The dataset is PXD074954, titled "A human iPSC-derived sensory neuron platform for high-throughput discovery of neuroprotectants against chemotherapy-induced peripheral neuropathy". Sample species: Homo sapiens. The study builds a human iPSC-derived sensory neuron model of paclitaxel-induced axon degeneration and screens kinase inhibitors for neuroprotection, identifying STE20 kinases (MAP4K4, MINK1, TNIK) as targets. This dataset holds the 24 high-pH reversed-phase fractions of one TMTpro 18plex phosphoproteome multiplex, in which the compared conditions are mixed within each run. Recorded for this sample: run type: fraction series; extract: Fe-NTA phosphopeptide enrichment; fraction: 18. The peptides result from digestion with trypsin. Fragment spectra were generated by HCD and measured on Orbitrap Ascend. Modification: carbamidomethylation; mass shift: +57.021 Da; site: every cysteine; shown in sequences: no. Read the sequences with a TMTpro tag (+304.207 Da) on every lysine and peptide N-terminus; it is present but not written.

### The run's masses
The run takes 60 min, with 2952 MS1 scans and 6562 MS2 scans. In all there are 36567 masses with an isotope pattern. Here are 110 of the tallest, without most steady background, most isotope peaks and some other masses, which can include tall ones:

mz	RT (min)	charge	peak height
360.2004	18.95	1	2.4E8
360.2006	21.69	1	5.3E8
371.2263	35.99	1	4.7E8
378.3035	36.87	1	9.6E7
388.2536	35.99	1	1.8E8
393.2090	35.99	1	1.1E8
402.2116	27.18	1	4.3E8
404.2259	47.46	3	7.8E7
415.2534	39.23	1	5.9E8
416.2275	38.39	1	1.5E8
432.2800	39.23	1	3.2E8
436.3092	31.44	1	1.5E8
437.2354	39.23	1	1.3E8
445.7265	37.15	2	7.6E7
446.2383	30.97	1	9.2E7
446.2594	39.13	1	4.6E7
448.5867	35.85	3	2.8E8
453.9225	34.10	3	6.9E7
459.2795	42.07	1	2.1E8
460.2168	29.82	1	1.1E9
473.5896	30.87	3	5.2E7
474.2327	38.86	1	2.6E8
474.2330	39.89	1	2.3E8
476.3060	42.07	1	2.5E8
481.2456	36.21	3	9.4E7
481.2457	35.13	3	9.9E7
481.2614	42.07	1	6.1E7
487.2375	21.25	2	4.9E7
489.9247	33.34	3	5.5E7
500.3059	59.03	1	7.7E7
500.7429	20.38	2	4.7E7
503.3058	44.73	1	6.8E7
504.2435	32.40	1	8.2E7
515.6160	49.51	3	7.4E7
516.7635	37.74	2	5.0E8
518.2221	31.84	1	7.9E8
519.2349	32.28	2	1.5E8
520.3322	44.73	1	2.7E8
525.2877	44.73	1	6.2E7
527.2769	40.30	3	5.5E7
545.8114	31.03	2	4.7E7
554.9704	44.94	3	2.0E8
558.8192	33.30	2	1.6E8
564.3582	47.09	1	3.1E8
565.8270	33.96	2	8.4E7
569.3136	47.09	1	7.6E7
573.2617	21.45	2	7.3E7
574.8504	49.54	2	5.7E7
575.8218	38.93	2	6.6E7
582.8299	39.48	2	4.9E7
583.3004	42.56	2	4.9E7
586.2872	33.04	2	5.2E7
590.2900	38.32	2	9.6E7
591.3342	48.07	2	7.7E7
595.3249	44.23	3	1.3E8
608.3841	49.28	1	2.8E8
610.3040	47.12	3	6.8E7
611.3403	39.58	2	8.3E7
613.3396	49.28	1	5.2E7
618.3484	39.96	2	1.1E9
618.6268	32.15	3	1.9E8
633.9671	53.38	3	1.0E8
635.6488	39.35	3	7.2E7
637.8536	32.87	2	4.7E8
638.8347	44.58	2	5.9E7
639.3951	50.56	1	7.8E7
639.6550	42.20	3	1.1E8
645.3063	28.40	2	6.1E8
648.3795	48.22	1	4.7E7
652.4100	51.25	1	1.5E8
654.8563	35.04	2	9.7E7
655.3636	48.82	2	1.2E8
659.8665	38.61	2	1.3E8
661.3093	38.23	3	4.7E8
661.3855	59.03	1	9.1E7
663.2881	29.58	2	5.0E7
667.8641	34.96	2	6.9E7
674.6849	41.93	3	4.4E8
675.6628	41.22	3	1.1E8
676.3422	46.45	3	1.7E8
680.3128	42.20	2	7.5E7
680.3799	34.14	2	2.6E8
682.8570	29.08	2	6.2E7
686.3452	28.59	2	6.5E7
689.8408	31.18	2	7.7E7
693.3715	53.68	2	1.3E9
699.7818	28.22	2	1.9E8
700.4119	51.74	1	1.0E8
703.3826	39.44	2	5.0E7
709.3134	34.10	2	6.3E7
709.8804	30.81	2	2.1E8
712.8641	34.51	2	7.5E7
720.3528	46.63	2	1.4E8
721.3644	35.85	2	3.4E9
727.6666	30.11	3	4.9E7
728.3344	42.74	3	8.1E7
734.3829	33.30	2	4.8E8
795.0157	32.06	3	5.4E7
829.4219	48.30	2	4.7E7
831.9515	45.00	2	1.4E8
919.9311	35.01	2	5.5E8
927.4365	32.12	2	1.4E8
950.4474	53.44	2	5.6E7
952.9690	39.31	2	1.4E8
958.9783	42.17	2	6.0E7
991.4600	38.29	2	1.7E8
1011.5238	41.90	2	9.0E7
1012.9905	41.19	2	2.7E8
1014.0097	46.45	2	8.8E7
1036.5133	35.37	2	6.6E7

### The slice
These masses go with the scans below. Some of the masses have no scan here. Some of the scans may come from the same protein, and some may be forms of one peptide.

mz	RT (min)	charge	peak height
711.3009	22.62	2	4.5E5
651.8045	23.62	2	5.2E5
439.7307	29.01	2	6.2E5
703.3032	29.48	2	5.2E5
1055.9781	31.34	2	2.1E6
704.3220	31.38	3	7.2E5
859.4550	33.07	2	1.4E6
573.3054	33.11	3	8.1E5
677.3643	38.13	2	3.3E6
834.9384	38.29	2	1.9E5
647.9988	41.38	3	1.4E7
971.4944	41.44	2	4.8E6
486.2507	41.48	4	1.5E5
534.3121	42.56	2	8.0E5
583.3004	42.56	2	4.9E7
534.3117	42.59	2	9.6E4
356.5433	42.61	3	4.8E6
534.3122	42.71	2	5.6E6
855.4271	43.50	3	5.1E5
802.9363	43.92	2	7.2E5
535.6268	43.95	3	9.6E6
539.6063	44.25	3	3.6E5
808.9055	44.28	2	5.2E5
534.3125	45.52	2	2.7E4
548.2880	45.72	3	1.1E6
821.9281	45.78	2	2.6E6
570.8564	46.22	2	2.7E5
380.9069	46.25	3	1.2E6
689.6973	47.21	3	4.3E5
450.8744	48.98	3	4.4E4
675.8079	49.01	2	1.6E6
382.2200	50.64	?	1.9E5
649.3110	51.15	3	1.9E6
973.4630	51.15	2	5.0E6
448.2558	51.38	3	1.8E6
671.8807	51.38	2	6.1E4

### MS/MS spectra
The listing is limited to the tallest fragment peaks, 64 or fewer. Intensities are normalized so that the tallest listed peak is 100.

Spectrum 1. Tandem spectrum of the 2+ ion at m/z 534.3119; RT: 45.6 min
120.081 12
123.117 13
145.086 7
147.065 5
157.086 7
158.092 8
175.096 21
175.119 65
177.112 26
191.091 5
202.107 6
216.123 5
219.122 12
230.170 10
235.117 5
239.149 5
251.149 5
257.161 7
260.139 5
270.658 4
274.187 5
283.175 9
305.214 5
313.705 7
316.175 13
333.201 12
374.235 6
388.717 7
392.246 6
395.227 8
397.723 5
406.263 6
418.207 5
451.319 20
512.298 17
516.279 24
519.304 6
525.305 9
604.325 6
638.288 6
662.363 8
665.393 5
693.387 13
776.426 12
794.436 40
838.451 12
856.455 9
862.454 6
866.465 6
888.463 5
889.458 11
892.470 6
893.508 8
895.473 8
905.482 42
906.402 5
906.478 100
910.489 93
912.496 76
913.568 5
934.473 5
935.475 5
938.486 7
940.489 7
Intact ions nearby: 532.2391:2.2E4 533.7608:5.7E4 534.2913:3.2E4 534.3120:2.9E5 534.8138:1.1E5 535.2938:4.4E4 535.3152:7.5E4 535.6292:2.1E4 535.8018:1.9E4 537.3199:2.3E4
Potential peptides:
#1 TFS(-18.01)ATVR [70%]
#2 TFSAT(-18.01)VR [10%]
The peaks do not settle the modification site.
Labelled peaks (first sequence):
120.081	F immonium
158.092	y1-NH3
175.119	y1
257.161	y2-NH3
274.187	y2
305.214	cleaved tag
406.263	b1
525.305	p-H2O^2
662.363	y6
665.393	a4
693.387	b4
776.426	b5-H2O
794.436	b5
893.508	b6

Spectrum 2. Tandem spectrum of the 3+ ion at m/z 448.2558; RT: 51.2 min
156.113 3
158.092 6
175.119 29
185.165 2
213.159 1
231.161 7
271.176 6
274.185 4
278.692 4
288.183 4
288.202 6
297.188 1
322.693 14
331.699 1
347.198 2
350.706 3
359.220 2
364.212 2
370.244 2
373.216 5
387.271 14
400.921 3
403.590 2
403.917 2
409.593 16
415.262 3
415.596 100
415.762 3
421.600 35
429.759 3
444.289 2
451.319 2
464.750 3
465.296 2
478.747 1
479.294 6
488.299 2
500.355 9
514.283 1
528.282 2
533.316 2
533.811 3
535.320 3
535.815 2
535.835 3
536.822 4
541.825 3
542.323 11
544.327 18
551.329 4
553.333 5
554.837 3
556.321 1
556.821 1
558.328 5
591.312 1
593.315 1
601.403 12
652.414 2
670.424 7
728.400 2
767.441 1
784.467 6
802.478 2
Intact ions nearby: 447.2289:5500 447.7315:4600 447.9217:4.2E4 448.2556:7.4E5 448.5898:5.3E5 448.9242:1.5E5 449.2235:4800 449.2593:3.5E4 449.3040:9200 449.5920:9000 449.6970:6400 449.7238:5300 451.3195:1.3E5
Potential peptides:
#1 RNS(+79.97)TIVLR [98%]
Labelled peaks:
158.092	y1-NH3
175.119	y1
185.165	internal IV-CO
213.159	internal IV
231.161	b1^2
271.176	y2-NH3
288.183	b2^2
288.202	y2
322.693	b3-H3PO4^2
370.244	y3-NH3
373.216	b4-H3PO4^2
387.271	y3
415.596	p-H3PO4^3
429.759	b5-H3PO4^2
478.747	b5^2
479.294	b6-H3PO4^2
500.355	y4
528.282	b6^2
535.835	b7-H3PO4^2
558.328	b2-NH3
601.403	y5
670.424	y6-H3PO4
784.467	y7-H3PO4

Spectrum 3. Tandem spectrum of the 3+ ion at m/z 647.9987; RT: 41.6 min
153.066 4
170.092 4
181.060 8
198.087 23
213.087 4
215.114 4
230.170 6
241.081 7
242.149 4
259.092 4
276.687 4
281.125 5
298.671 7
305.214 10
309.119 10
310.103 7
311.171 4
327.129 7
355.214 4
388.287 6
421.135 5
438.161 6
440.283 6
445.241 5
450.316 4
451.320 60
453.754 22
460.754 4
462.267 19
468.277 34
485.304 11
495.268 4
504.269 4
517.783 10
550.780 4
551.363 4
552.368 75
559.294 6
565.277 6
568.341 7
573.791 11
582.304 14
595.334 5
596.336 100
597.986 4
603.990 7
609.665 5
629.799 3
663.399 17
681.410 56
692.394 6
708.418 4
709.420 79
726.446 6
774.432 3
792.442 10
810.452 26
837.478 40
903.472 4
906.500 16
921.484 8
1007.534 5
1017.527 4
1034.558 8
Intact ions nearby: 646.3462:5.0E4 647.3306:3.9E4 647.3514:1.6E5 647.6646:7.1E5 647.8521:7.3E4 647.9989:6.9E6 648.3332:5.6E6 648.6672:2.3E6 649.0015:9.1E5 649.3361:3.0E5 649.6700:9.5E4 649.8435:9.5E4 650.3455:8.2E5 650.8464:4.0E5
Potential peptides:
#1 YQLQS(+79.97)QEETK [99%]
Labelled peaks:
241.081	internal EE-H2O
242.149	internal QL
259.092	internal EE
276.687	y2^2
305.214	cleaved tag
440.283	a1
451.320	y1
460.754	y5-H2O^2
468.277	b1
504.269	y6-H3PO4^2
552.368	y2
568.341	a2
596.336	b2
663.399	y3-H2O
681.410	y3
692.394	b3-NH3
709.420	b3
792.442	y4-H2O
810.452	y4
837.478	b4
906.500	b5-H3PO4
921.484	y5-NH3
1007.534	y6-H3PO4
1034.558	b6-H3PO4

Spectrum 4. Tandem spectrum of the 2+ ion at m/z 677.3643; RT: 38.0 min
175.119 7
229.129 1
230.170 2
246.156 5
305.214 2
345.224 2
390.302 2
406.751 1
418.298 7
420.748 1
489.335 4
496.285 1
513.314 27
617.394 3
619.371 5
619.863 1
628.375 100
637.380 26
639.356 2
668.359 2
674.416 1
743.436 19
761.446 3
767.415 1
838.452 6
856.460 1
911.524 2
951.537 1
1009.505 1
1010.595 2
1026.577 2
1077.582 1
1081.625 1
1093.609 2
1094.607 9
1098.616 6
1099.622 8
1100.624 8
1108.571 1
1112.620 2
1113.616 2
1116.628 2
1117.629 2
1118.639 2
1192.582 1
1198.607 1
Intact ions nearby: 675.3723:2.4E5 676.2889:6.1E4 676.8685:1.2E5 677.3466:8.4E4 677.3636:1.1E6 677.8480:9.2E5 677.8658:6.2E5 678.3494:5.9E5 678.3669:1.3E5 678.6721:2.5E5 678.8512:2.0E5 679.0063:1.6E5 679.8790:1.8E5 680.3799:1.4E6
Potential peptides:
#1 LAQGS(+79.97)PAVAR [99%]
Labelled peaks:
175.119	y1
229.129	y2-NH3
246.156	y2
305.214	cleaved tag
345.224	y3
390.302	a1
418.298	b1
489.335	b2
496.285	y5-NH3
513.314	y5
617.394	b3
628.375	p-H3PO4^2
639.356	y7-H3PO4
668.359	p-H2O^2
674.416	b4
743.436	b5-H3PO4
767.415	y8-H3PO4
838.452	y9-H3PO4
911.524	b7-H3PO4
1009.505	b7
1010.595	b8-H3PO4
1081.625	b9-H3PO4
1108.571	b8

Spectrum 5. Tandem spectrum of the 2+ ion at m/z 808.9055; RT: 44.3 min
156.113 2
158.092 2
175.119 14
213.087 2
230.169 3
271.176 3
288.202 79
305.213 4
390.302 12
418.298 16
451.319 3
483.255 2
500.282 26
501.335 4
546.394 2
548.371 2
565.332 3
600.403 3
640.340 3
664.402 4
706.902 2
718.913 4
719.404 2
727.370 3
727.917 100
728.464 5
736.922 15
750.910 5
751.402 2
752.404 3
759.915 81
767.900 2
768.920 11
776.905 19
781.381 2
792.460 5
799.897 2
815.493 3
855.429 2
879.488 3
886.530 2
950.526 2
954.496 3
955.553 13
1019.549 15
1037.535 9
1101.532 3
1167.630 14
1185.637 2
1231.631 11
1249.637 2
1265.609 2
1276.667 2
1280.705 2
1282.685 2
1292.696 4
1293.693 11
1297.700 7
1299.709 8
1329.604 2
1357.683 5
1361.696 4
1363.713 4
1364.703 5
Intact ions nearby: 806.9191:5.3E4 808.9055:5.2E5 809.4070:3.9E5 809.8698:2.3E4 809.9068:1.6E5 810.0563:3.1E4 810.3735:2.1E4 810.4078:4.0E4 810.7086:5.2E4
Potential peptides:
#1 IM(+15.99)VQSAS(+79.97)PDIR [99%]
Labelled peaks:
158.092	y1-NH3
175.119	y1
213.087	internal PD
271.176	y2-NH3
288.202	y2
305.213	cleaved tag
390.302	a1
418.298	b1
483.255	y4-NH3
500.282	y4
501.335	b2-CH4SO
565.332	b2
600.403	b3-CH4SO
640.340	y6-H3PO4
664.402	b3
727.370	y7-H3PO4
728.464	b4-CH4SO
759.915	p-H3PO4^2
776.905	p-CH4SO^2
792.460	b4
799.897	p-H2O^2
815.493	b5-CH4SO
855.429	y8-H3PO4
879.488	b5
886.530	b6-CH4SO
950.526	b6
954.496	y9-H3PO4
1019.549	b7-H3PO4
1101.532	y10-H3PO4
1231.631	b9-H3PO4
1265.609	b9-CH4SO
1329.604	b9

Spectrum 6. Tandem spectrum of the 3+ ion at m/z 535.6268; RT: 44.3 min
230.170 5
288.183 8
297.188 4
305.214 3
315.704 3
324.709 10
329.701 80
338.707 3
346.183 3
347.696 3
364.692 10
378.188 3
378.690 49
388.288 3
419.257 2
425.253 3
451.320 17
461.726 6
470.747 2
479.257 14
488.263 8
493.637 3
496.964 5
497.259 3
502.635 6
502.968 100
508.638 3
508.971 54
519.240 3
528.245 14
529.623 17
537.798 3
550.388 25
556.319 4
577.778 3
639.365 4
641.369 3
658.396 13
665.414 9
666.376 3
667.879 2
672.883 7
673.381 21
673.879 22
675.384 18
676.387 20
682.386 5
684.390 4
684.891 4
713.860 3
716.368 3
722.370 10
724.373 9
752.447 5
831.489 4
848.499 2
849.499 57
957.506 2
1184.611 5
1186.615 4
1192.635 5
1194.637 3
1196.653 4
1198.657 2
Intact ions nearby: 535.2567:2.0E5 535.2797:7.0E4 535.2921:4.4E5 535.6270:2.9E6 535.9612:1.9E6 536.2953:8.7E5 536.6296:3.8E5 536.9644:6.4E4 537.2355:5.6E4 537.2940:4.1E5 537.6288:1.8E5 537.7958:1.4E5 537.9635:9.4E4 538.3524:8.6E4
Potential peptides:
#1 NRT(+79.97)PSDVK [99%]
Labelled peaks:
288.183	b2^2
305.214	cleaved tag
329.701	b3-H3PO4^2
378.690	b3^2
419.257	b1
425.253	y5^2
451.320	y1
461.726	b5-H2O^2
479.257	b6-H3PO4^2
502.968	p-H3PO4^3
519.240	b6-H2O^2
528.245	b6^2
529.623	p-H2O^3
550.388	y2
577.778	b7^2
658.396	b3-H3PO4
665.414	y3
752.447	y4
831.489	y5-H2O
849.499	y5
957.506	b6-H3PO4
1186.615	y7

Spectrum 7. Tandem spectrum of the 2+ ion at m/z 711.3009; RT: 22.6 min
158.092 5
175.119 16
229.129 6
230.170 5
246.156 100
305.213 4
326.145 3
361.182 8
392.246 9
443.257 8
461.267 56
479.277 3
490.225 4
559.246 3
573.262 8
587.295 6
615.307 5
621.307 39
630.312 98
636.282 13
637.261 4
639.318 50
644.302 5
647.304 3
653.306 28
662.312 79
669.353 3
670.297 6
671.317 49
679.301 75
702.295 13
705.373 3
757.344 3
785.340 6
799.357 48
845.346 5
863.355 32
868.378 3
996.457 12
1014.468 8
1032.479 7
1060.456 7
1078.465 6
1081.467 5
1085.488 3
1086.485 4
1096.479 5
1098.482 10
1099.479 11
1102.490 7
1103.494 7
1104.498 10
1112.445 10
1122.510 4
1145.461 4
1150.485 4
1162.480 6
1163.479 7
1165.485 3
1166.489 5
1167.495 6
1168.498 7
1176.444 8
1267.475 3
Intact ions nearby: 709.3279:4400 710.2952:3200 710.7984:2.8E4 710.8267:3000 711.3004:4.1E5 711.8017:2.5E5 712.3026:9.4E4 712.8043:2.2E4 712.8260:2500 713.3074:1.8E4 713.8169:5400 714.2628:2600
Potential peptides:
#1 SS(+79.97)PEM(+15.99)EDAR [99%]
Labelled peaks:
158.092	y1-NH3
175.119	y1
229.129	y2-NH3
246.156	y2
305.213	cleaved tag
361.182	y3
392.246	b1
461.267	b2-H3PO4
490.225	y4
559.246	b2
573.262	y5-CH4SO
637.261	y5
662.312	p-H3PO4^2
679.301	p-CH4SO^2
702.295	p-H2O^2
757.344	a4
785.340	b4
799.357	y7-CH4SO
845.346	y7-H2O
863.355	y7
868.378	b5-CH4SO
1078.465	b7-H3PO4
1112.445	b7-CH4SO
1176.444	b7

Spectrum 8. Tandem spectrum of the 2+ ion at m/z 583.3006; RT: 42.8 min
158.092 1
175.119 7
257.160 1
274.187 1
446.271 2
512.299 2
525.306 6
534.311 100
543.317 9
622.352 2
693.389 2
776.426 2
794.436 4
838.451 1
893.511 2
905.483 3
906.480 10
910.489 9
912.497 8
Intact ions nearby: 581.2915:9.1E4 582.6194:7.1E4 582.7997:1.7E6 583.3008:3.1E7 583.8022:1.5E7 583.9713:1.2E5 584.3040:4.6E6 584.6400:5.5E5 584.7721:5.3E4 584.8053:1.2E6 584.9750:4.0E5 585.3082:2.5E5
Potential peptides:
#1 TFS(+79.97)ATVR [50%]
#2 T(+79.97)FSATVR [50%]
The peaks do not settle the modification site.
Labelled peaks (first sequence):
158.092	y1-NH3
175.119	y1
257.160	y2-NH3
274.187	y2
446.271	y4
534.311	p-H3PO4^2
622.352	b3-H3PO4
693.389	b4-H3PO4
794.436	b5-H3PO4
893.511	b6-H3PO4

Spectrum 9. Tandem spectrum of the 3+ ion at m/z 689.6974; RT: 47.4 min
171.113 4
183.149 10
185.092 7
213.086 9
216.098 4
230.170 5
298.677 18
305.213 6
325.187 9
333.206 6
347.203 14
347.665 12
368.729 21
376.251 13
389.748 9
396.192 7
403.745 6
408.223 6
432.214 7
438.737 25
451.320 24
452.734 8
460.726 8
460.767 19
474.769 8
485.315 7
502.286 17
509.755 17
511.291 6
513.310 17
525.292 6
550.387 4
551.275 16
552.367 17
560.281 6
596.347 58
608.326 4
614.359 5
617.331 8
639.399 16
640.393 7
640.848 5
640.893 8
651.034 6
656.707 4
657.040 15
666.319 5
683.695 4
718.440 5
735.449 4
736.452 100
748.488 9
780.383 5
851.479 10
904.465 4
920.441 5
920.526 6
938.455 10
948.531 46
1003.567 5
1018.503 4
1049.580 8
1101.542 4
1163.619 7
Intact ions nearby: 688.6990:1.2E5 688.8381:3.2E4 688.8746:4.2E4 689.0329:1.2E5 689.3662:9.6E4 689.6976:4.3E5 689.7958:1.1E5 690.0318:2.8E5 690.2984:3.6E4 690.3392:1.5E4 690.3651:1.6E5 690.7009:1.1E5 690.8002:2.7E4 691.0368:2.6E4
Potential peptides:
#1 AHT(+79.97)PLNTPDPSTK [99%]
Labelled peaks:
185.092	internal PS
213.086	internal PD
216.098	internal NT
298.677	b3-H3PO4^2
305.213	cleaved tag
325.187	internal PLN
347.203	b4-H3PO4^2
347.665	b3^2
368.729	y4^2
376.251	b1
396.192	b4^2
403.745	b5-H3PO4^2
451.320	y1
452.734	b5^2
460.767	b6-H3PO4^2
474.769	y6^2
485.315	a2
509.755	b6^2
511.291	b7-H3PO4^2
513.310	b2
525.292	y7^2
551.275	b7-H2O^2
552.367	y2
560.281	b7^2
596.347	b3-H3PO4
617.331	b9-H3PO4^2
639.399	y3
657.040	p-H3PO4^3
666.319	b9^2
683.695	p-H2O^3
718.440	y4-H2O
736.452	y4
851.479	y5
904.465	b5
920.526	b6-H3PO4
948.531	y6
1018.503	b6
1049.580	y7
1101.542	b7-H2O
1163.619	y8

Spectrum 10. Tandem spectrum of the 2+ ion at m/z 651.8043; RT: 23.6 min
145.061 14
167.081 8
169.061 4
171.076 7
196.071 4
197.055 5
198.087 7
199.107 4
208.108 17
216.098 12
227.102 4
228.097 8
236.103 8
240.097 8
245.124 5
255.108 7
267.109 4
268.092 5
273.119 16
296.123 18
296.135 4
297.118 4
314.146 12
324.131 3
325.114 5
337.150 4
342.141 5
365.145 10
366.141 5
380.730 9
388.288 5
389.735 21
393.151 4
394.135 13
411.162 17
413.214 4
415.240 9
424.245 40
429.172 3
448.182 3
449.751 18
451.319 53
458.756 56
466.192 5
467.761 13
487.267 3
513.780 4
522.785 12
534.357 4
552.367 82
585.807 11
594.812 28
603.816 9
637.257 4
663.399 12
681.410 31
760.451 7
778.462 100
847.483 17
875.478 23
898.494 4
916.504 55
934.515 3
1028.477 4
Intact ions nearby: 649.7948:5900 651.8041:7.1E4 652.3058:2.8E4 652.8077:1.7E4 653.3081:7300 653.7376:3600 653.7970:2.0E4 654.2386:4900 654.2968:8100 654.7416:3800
Potential peptides: no peptide assigned

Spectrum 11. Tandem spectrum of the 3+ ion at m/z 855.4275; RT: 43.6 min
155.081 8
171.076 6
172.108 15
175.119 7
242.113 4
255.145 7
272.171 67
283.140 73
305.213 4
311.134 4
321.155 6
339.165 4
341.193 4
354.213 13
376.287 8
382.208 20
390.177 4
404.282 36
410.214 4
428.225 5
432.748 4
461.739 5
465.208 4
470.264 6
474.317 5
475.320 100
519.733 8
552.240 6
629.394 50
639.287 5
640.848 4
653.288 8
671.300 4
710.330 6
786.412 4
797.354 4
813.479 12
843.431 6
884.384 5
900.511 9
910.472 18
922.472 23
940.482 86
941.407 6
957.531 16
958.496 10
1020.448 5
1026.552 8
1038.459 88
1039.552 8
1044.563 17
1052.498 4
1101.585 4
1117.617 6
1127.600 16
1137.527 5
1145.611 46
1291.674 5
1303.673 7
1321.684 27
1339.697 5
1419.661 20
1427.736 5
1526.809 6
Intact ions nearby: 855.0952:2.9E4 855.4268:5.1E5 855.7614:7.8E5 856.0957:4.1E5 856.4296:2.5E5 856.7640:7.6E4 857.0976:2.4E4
Potential peptides:
#1 VAPGPSSGSTPGQVPGSSALSS(+79.97)PR [95%]
Labelled peaks:
155.081	internal PG
175.119	y1
242.113	internal GPS
255.145	y2-NH3
272.171	y2
283.140	internal PGQ
305.213	cleaved tag
339.165	internal PGPS
341.193	y3-H3PO4
376.287	a1
382.208	internal PGQV
390.177	y7-H2O^2
404.282	b1
428.225	y4-H3PO4
475.320	b2
519.733	y10^2
629.394	b4
639.287	y5
653.288	y13-NH3^2
786.412	y8-H3PO4
797.354	y7
813.479	b6
843.431	y9-H3PO4
884.384	y8
900.511	b7
940.482	y10-H3PO4
941.407	y9
957.531	b8
1020.448	y10-H2O
1026.552	b9-H2O
1038.459	y10
1039.552	y11-H3PO4
1044.563	b9
1117.617	a10
1127.600	b10-H2O
1137.527	y11
1145.611	b10
1321.684	y14-H3PO4
1419.661	y14
1427.736	b13
1526.809	b14

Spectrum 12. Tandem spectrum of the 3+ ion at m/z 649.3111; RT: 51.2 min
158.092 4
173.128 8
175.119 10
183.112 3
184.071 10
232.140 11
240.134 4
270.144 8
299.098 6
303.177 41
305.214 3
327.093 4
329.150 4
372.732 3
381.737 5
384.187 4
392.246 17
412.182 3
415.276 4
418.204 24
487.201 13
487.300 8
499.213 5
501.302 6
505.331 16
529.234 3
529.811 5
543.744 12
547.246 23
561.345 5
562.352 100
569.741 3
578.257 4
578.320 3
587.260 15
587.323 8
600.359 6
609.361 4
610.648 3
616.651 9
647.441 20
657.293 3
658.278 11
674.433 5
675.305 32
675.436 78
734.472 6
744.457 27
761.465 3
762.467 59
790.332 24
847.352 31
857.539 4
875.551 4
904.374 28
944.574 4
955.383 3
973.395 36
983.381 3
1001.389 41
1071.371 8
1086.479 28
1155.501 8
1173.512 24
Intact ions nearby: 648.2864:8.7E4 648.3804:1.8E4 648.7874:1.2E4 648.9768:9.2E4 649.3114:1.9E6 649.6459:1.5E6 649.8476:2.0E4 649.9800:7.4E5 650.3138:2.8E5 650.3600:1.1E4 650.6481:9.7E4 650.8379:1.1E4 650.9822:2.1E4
Potential peptides:
#1 SLGLSLS(+79.97)GGDQEDAGR [99%]
Labelled peaks:
158.092	y1-NH3
175.119	y1
232.140	y2
303.177	y3
305.214	cleaved tag
329.150	y6-H2O^2
392.246	b1
418.204	y4
487.201	y10-H3PO4^2
505.331	b2
529.234	y5-H2O
543.744	y11-H3PO4^2
547.246	y5
562.352	b3
587.260	y12-H3PO4^2
616.651	p-H3PO4^3
647.441	a4
657.293	y6-H2O
658.278	y6-NH3
675.305	y6
675.436	b4
734.472	a5
744.457	b5-H2O
762.467	b5
790.332	y7
847.352	y8
857.539	b6-H2O
875.551	b6
904.374	y9
944.574	b7-H3PO4
973.395	y10-H3PO4
1071.371	y10
1086.479	y11-H3PO4
1173.512	y12-H3PO4

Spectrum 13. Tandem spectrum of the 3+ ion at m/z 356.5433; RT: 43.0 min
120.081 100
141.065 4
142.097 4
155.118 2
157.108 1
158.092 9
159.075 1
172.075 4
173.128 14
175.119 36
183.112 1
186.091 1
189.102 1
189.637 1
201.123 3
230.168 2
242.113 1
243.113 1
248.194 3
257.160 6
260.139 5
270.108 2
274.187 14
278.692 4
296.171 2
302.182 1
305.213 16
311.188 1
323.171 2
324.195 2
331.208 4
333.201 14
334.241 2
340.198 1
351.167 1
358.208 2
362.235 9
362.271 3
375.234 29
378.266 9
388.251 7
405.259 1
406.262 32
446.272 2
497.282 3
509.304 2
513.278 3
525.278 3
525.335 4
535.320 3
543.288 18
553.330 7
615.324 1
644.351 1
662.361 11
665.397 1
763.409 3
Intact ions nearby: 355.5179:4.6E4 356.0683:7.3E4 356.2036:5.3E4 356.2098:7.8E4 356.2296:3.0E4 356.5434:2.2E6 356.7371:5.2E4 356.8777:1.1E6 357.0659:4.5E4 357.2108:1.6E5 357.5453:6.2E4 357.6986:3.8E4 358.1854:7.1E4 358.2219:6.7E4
Potential peptides:
#1 TFS(-18.01)ATVR [90%]
Labelled peaks:
120.081	F immonium
141.065	internal S(-18.01)A
157.108	y1-H2O
158.092	y1-NH3
173.128	internal TV-CO
175.119	y1
183.112	internal TV-H2O
201.123	internal TV
242.113	internal S(-18.01)AT
257.160	y2-NH3
274.187	y2
305.213	cleaved tag
323.171	y6-NH3^2
358.208	y3-NH3
375.234	y3
378.266	a1
406.262	b1
446.272	y4
497.282	y5-H2O
525.335	a2
535.320	b2-H2O
553.330	b2
644.351	y6-H2O
662.361	y6

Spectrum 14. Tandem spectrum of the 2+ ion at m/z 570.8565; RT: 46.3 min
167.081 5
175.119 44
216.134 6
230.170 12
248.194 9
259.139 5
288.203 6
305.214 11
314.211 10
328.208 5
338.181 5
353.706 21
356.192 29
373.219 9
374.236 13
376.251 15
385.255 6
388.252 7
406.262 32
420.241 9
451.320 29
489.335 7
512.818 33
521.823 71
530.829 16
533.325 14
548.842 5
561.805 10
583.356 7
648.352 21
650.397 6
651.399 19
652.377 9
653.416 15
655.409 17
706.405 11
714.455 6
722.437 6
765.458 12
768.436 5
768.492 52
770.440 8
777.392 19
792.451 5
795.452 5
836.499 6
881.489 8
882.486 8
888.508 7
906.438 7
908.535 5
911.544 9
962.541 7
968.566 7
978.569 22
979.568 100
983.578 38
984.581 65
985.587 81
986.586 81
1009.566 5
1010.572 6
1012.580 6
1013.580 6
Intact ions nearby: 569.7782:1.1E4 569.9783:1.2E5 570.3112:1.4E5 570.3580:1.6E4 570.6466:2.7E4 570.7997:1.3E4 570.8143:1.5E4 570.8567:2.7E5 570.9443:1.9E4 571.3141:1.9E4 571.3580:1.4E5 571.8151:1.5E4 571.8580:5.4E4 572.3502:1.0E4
Potential peptides:
#1 ALS(-18.01)PLPTR [90%]
Labelled peaks:
175.119	y1
259.139	y2-NH3
305.214	cleaved tag
356.192	y3-NH3
373.219	y3
376.251	b1
489.335	b2
583.356	y5
652.377	y6
655.409	b4
765.458	y7
768.492	b5

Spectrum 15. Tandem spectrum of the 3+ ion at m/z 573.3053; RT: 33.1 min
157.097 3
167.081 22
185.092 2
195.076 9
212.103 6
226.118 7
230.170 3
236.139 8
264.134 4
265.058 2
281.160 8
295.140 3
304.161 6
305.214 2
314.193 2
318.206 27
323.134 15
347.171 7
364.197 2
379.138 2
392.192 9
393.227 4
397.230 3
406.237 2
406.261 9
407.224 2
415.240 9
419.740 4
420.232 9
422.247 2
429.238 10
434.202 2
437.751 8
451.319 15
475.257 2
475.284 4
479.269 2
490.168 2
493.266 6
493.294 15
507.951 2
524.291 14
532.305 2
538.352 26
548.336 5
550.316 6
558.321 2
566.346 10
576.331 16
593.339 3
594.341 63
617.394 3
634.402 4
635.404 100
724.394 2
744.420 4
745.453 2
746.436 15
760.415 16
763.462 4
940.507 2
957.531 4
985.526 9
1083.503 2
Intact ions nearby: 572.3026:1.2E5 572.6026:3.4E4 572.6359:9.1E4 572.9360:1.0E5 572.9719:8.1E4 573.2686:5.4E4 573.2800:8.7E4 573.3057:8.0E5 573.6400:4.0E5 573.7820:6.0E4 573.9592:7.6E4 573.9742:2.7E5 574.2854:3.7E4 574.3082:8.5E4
Potential peptides:
#1 TSTPS(+79.97)PQPSK [98%]
Labelled peaks:
157.097	internal PS-CO
167.081	internal PS-H2O
185.092	internal PS
226.118	internal PQ
265.058	internal PS(+79.97)
305.214	cleaved tag
318.206	y3^2
406.261	b1
422.247	y5-NH3^2
451.319	y1
475.284	b2-H2O
490.168	internal PS(+79.97)PQ
493.294	b2
538.352	y2
566.346	a3
576.331	b3-H2O
594.341	b3
617.394	y3-H2O
635.404	y3
745.453	y4-H2O
746.436	y4-NH3
760.415	b5-H3PO4
763.462	y4
985.526	b7-H3PO4
1083.503	b7

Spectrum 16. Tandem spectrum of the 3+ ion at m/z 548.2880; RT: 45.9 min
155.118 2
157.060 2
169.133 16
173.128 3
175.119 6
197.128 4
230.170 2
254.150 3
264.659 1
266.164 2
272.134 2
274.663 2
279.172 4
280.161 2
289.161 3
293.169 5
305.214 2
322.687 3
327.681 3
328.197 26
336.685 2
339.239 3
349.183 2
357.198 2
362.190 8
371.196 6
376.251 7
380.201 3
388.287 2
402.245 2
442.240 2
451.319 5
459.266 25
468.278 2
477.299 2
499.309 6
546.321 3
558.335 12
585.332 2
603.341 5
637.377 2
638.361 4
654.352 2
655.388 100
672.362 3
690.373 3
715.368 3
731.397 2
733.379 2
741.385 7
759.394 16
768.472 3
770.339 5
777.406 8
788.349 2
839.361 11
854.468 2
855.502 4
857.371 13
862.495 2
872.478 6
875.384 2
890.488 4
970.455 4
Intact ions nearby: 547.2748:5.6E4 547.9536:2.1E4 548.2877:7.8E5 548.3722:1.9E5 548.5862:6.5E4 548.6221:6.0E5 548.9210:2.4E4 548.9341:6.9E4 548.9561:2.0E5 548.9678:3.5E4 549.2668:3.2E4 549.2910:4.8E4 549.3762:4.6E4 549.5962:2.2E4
Potential peptides:
#1 ATS(+79.97)GSSLPVGINR [95%]
Labelled peaks:
169.133	internal PV-CO
175.119	y1
197.128	internal PV
254.150	internal PVG
272.134	y2-NH3
289.161	y2
305.214	cleaved tag
328.197	y6^2
376.251	b1
402.245	y3
442.240	y4-NH3
459.266	y4
477.299	b2
546.321	b3-H3PO4
558.335	y5
603.341	b4-H3PO4
638.361	y6-NH3
655.388	y6
690.373	b5-H3PO4
768.472	y7
770.339	b5-H2O
777.406	b6-H3PO4
788.349	b5
855.502	y8
857.371	b6-H2O
875.384	b6
890.488	b7-H3PO4
970.455	b7-H2O

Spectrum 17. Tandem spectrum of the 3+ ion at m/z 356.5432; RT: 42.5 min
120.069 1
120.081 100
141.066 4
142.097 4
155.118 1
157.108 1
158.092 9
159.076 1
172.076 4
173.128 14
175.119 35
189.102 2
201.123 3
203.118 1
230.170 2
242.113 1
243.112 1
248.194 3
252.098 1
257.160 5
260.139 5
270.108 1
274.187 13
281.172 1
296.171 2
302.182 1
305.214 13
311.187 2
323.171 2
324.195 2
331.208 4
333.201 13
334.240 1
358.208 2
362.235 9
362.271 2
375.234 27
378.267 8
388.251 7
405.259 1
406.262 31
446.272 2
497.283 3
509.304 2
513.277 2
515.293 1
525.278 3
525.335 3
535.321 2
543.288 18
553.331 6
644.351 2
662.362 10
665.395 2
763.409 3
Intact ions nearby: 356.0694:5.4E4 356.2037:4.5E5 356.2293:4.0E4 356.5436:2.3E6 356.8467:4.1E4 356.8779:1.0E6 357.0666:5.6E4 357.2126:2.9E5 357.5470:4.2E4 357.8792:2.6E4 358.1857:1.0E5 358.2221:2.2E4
The same precursor as scan 13. Recurring here: scan 13's b1, b2, y1, y2, y3, y4 and y6.
Potential peptides:
#1 TFS(-18.01)ATVR [90%]
Labelled peaks:
120.081	F immonium
141.066	internal S(-18.01)A
157.108	y1-H2O
158.092	y1-NH3
173.128	internal TV-CO
175.119	y1
201.123	internal TV
242.113	internal S(-18.01)AT
257.160	y2-NH3
274.187	y2
305.214	cleaved tag
323.171	y6-NH3^2
358.208	y3-NH3
375.234	y3
378.267	a1
406.262	b1
446.272	y4
497.283	y5-H2O
515.293	y5
525.335	a2
535.321	b2-H2O
553.331	b2
644.351	y6-H2O
662.362	y6

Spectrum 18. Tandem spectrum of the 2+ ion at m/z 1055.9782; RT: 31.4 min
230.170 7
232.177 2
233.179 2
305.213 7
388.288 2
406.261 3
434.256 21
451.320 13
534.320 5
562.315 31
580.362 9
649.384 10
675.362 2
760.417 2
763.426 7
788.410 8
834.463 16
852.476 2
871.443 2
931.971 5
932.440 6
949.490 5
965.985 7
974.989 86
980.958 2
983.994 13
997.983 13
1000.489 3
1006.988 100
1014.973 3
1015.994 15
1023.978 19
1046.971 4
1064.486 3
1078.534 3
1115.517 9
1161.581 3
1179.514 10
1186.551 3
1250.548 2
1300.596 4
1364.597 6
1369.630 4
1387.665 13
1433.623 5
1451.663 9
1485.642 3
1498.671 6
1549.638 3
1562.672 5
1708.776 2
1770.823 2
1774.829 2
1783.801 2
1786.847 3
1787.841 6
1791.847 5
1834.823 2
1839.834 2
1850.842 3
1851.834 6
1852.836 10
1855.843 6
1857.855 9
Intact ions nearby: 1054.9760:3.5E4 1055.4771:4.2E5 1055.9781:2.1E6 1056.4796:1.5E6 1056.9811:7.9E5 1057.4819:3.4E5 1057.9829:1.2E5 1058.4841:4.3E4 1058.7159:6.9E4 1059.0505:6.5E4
Potential peptides:
#1 EQPEM(+15.99)EDANS(+79.97)EK [99%]
Labelled peaks:
305.213	cleaved tag
406.261	a1
434.256	b1
451.320	y1
534.320	a2
562.315	b2
580.362	y2
649.384	y3-H3PO4
760.417	a4
763.426	y4-H3PO4
788.410	b4
834.463	y5-H3PO4
871.443	b5-CH4SO
932.440	y5
949.490	y6-H3PO4
1000.489	b6-CH4SO
1006.988	p-H3PO4^2
1023.978	p-CH4SO^2
1046.971	p-H2O^2
1064.486	b6
1078.534	y7-H3PO4
1115.517	b7-CH4SO
1179.514	b7
1186.551	b8-CH4SO
1250.548	b8
1300.596	b9-CH4SO
1364.597	b9
1433.623	b10-H3PO4
1451.663	y10-H3PO4
1485.642	y10-CH4SO
1549.638	y10
1562.672	b11-H3PO4

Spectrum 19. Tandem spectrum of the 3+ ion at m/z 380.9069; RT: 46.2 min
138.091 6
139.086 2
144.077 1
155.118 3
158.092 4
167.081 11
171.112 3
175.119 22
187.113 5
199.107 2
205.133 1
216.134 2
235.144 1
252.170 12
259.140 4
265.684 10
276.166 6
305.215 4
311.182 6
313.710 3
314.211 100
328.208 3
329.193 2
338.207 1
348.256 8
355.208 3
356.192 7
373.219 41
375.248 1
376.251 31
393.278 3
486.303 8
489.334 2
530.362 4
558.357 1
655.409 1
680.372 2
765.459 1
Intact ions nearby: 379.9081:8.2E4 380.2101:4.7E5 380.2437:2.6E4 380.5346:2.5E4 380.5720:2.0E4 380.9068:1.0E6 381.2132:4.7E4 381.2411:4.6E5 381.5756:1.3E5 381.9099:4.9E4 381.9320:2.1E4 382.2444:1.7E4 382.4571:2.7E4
Same neutral mass as scan 14, at another charge and at about the same time. Shared peaks include scan 14's b1, b2, b4, y1, y3 and y7.
Potential peptides:
#1 ALS(-18.01)PLPTR [90%]
Labelled peaks:
139.086	internal S(-18.01)P-CO
158.092	y1-NH3
167.081	internal S(-18.01)P
171.112	internal PT-CO
175.119	y1
187.113	y3^2
199.107	internal PT
235.144	y4-NH3^2
259.140	y2-NH3
276.166	y2
305.215	cleaved tag
348.256	a1
355.208	y3-H2O
356.192	y3-NH3
373.219	y3
376.251	b1
486.303	y4
489.334	b2
530.362	a3
558.357	b3
655.409	b4
765.459	y7

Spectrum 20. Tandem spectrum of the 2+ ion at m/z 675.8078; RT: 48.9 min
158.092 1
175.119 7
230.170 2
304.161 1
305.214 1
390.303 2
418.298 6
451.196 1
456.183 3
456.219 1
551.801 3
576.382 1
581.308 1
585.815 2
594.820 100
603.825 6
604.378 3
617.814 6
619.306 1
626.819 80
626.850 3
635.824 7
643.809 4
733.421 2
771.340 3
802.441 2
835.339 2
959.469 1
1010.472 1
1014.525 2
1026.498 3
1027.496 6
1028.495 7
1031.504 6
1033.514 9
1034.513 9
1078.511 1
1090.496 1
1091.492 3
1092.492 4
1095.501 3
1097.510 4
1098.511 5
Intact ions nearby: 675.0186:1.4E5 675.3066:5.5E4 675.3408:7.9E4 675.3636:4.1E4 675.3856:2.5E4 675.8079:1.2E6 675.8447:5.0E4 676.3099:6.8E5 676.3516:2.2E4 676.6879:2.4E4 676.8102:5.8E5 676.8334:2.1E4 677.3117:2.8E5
Potential peptides:
#1 LWES(+79.97)M(+15.99)ER [99%]
Labelled peaks:
158.092	y1-NH3
175.119	y1
304.161	y2
305.214	cleaved tag
390.303	a1
418.298	b1
451.196	y3
576.382	a2
604.378	b2
626.819	p-H3PO4^2
643.809	p-CH4SO^2
733.421	b3
802.441	b4-H3PO4
835.339	y6-H3PO4
1078.511	b6-H3PO4

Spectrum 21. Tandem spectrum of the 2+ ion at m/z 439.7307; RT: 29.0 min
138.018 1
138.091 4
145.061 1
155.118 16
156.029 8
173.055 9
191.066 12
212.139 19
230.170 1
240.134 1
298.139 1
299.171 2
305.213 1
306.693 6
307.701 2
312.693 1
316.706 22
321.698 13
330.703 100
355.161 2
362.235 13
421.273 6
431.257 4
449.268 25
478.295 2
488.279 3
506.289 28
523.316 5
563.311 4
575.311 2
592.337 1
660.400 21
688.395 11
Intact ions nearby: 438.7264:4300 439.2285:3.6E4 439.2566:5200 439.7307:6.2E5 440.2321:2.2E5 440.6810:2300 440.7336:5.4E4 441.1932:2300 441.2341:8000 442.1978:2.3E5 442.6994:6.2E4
Potential peptides:
#1 GSGS(-18.01)LDG [85%]
Labelled peaks:
173.055	y2-H2O
191.066	y2
240.134	internal GS(-18.01)L
298.139	internal S(-18.01)LD
305.213	cleaved tag
355.161	y4-H2O
362.235	b1
421.273	a2
431.257	b2-H2O
449.268	b2
478.295	a3
488.279	b3-H2O
506.289	b3
575.311	b4
660.400	a5
688.395	b5

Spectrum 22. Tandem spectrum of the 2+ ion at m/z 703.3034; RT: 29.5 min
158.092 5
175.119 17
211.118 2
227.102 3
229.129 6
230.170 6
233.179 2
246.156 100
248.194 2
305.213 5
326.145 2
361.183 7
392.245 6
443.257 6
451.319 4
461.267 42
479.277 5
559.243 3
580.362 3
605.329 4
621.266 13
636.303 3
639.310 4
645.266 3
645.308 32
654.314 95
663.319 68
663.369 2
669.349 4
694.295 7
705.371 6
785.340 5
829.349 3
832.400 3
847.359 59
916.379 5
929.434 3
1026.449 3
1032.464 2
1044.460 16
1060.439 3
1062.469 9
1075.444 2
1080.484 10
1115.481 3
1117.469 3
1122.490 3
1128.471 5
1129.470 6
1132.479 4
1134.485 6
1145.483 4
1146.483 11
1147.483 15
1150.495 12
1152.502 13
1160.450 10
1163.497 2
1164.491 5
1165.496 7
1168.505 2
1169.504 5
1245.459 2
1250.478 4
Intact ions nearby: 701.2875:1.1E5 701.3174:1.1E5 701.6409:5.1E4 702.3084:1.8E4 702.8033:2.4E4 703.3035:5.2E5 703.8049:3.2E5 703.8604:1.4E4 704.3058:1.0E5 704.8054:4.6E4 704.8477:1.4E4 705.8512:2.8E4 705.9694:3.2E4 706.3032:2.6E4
Compared with scan 7, the neutral mass is about 15.99 Da lighter. The peaks in common include that scan's b1, b2, b4, y1, y2 and y3. Moved by the same mass: scan 7's b7 to 1160.450, y5 to 621.266, y7 to 847.359.
Potential peptides:
#1 SS(+79.97)PEMEDAR [99%]
Labelled peaks:
158.092	y1-NH3
175.119	y1
227.102	internal PE
229.129	y2-NH3
246.156	y2
305.213	cleaved tag
361.183	y3
392.245	b1
461.267	b2-H3PO4
559.243	b2
621.266	y5
654.314	p-H3PO4^2
694.295	p-H2O^2
785.340	b4
829.349	y7-H2O
847.359	y7
916.379	b5
1062.469	b7-H3PO4
1160.450	b7

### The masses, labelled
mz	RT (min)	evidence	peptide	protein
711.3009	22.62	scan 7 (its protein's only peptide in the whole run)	SS(+79.97)PEM(+15.99)EDAR	SPEN (rests on one peptide)
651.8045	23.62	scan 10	unlabelled	-
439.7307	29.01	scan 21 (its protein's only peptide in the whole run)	GSGS(-18.01)LDG	NKIRAS2 (rests on one peptide)
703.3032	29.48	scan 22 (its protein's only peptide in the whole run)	SS(+79.97)PEMEDAR	SPEN (rests on one peptide)
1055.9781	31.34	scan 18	EQPEM(+15.99)EDANS(+79.97)EK	PRP4K
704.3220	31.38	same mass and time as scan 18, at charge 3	EQPEM(+15.99)EDANS(+79.97)EK	PRP4K
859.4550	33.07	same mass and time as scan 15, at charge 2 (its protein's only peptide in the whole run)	TSTPS(+79.97)PQPSK	SMC5 (rests on one peptide)
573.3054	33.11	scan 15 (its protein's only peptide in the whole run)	TSTPS(+79.97)PQPSK	SMC5 (rests on one peptide)
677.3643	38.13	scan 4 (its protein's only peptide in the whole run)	LAQGS(+79.97)PAVAR	SH3PXD2A (rests on one peptide)
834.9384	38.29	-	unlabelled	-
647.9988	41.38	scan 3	YQLQS(+79.97)QEETK	NAV1
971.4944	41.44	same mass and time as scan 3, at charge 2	YQLQS(+79.97)QEETK	NAV1
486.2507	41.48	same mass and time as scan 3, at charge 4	YQLQS(+79.97)QEETK	NAV1
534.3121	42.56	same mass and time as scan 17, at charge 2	TFS(-18.01)ATVR	CARHSP1
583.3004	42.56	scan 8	TFS(+79.97)ATVR (site uncertain)	CARHSP1
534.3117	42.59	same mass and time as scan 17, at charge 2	TFS(-18.01)ATVR	CARHSP1
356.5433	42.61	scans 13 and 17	TFS(-18.01)ATVR	CARHSP1
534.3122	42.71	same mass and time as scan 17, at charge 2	TFS(-18.01)ATVR	CARHSP1
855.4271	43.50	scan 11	VAPGPSSGSTPGQVPGSSALSS(+79.97)PR	NAV1
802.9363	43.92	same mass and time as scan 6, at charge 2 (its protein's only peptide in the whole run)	NRT(+79.97)PSDVK	ANP32A (or a close relative) (rests on one peptide)
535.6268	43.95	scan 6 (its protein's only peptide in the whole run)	NRT(+79.97)PSDVK	ANP32A (or a close relative) (rests on one peptide)
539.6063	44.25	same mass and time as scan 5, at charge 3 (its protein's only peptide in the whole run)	IM(+15.99)VQSAS(+79.97)PDIR	KIF13B (rests on one peptide)
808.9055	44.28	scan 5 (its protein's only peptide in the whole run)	IM(+15.99)VQSAS(+79.97)PDIR	KIF13B (rests on one peptide)
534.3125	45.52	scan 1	TFS(-18.01)ATVR (site uncertain)	CARHSP1
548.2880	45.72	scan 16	ATS(+79.97)GSSLPVGINR	RAPGEF1 (or a close relative)
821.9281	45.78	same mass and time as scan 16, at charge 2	ATS(+79.97)GSSLPVGINR	RAPGEF1 (or a close relative)
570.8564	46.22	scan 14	ALS(-18.01)PLPTR	PHLDB1
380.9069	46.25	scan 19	ALS(-18.01)PLPTR	PHLDB1
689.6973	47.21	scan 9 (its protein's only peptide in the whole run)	AHT(+79.97)PLNTPDPSTK	SETD2 (rests on one peptide)
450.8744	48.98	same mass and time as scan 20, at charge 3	LWES(+79.97)M(+15.99)ER	PHLDB1
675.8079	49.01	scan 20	LWES(+79.97)M(+15.99)ER	PHLDB1
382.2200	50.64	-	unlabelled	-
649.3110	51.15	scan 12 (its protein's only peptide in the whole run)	SLGLSLS(+79.97)GGDQEDAGR	NAGK (rests on one peptide)
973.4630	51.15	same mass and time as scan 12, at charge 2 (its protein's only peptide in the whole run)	SLGLSLS(+79.97)GGDQEDAGR	NAGK (rests on one peptide)
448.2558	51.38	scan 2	RNS(+79.97)TIVLR	NAV1
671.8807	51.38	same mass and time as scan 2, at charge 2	RNS(+79.97)TIVLR	NAV1

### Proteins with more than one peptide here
- Scans 2, 3 and 11: 3 peptides of Neuron navigator 1 (NAV1, Q8NEY1). These scans cover residues 450-457, 950-959 and 1361-1384 of its 1877 residues.
- Scans 14, 19 and 20: 2 peptides of Pleckstrin homology-like domain family B member 1 (PHLDB1, Q86UU1). These scans cover residues 468-475 and 675-681 of its 1377 residues.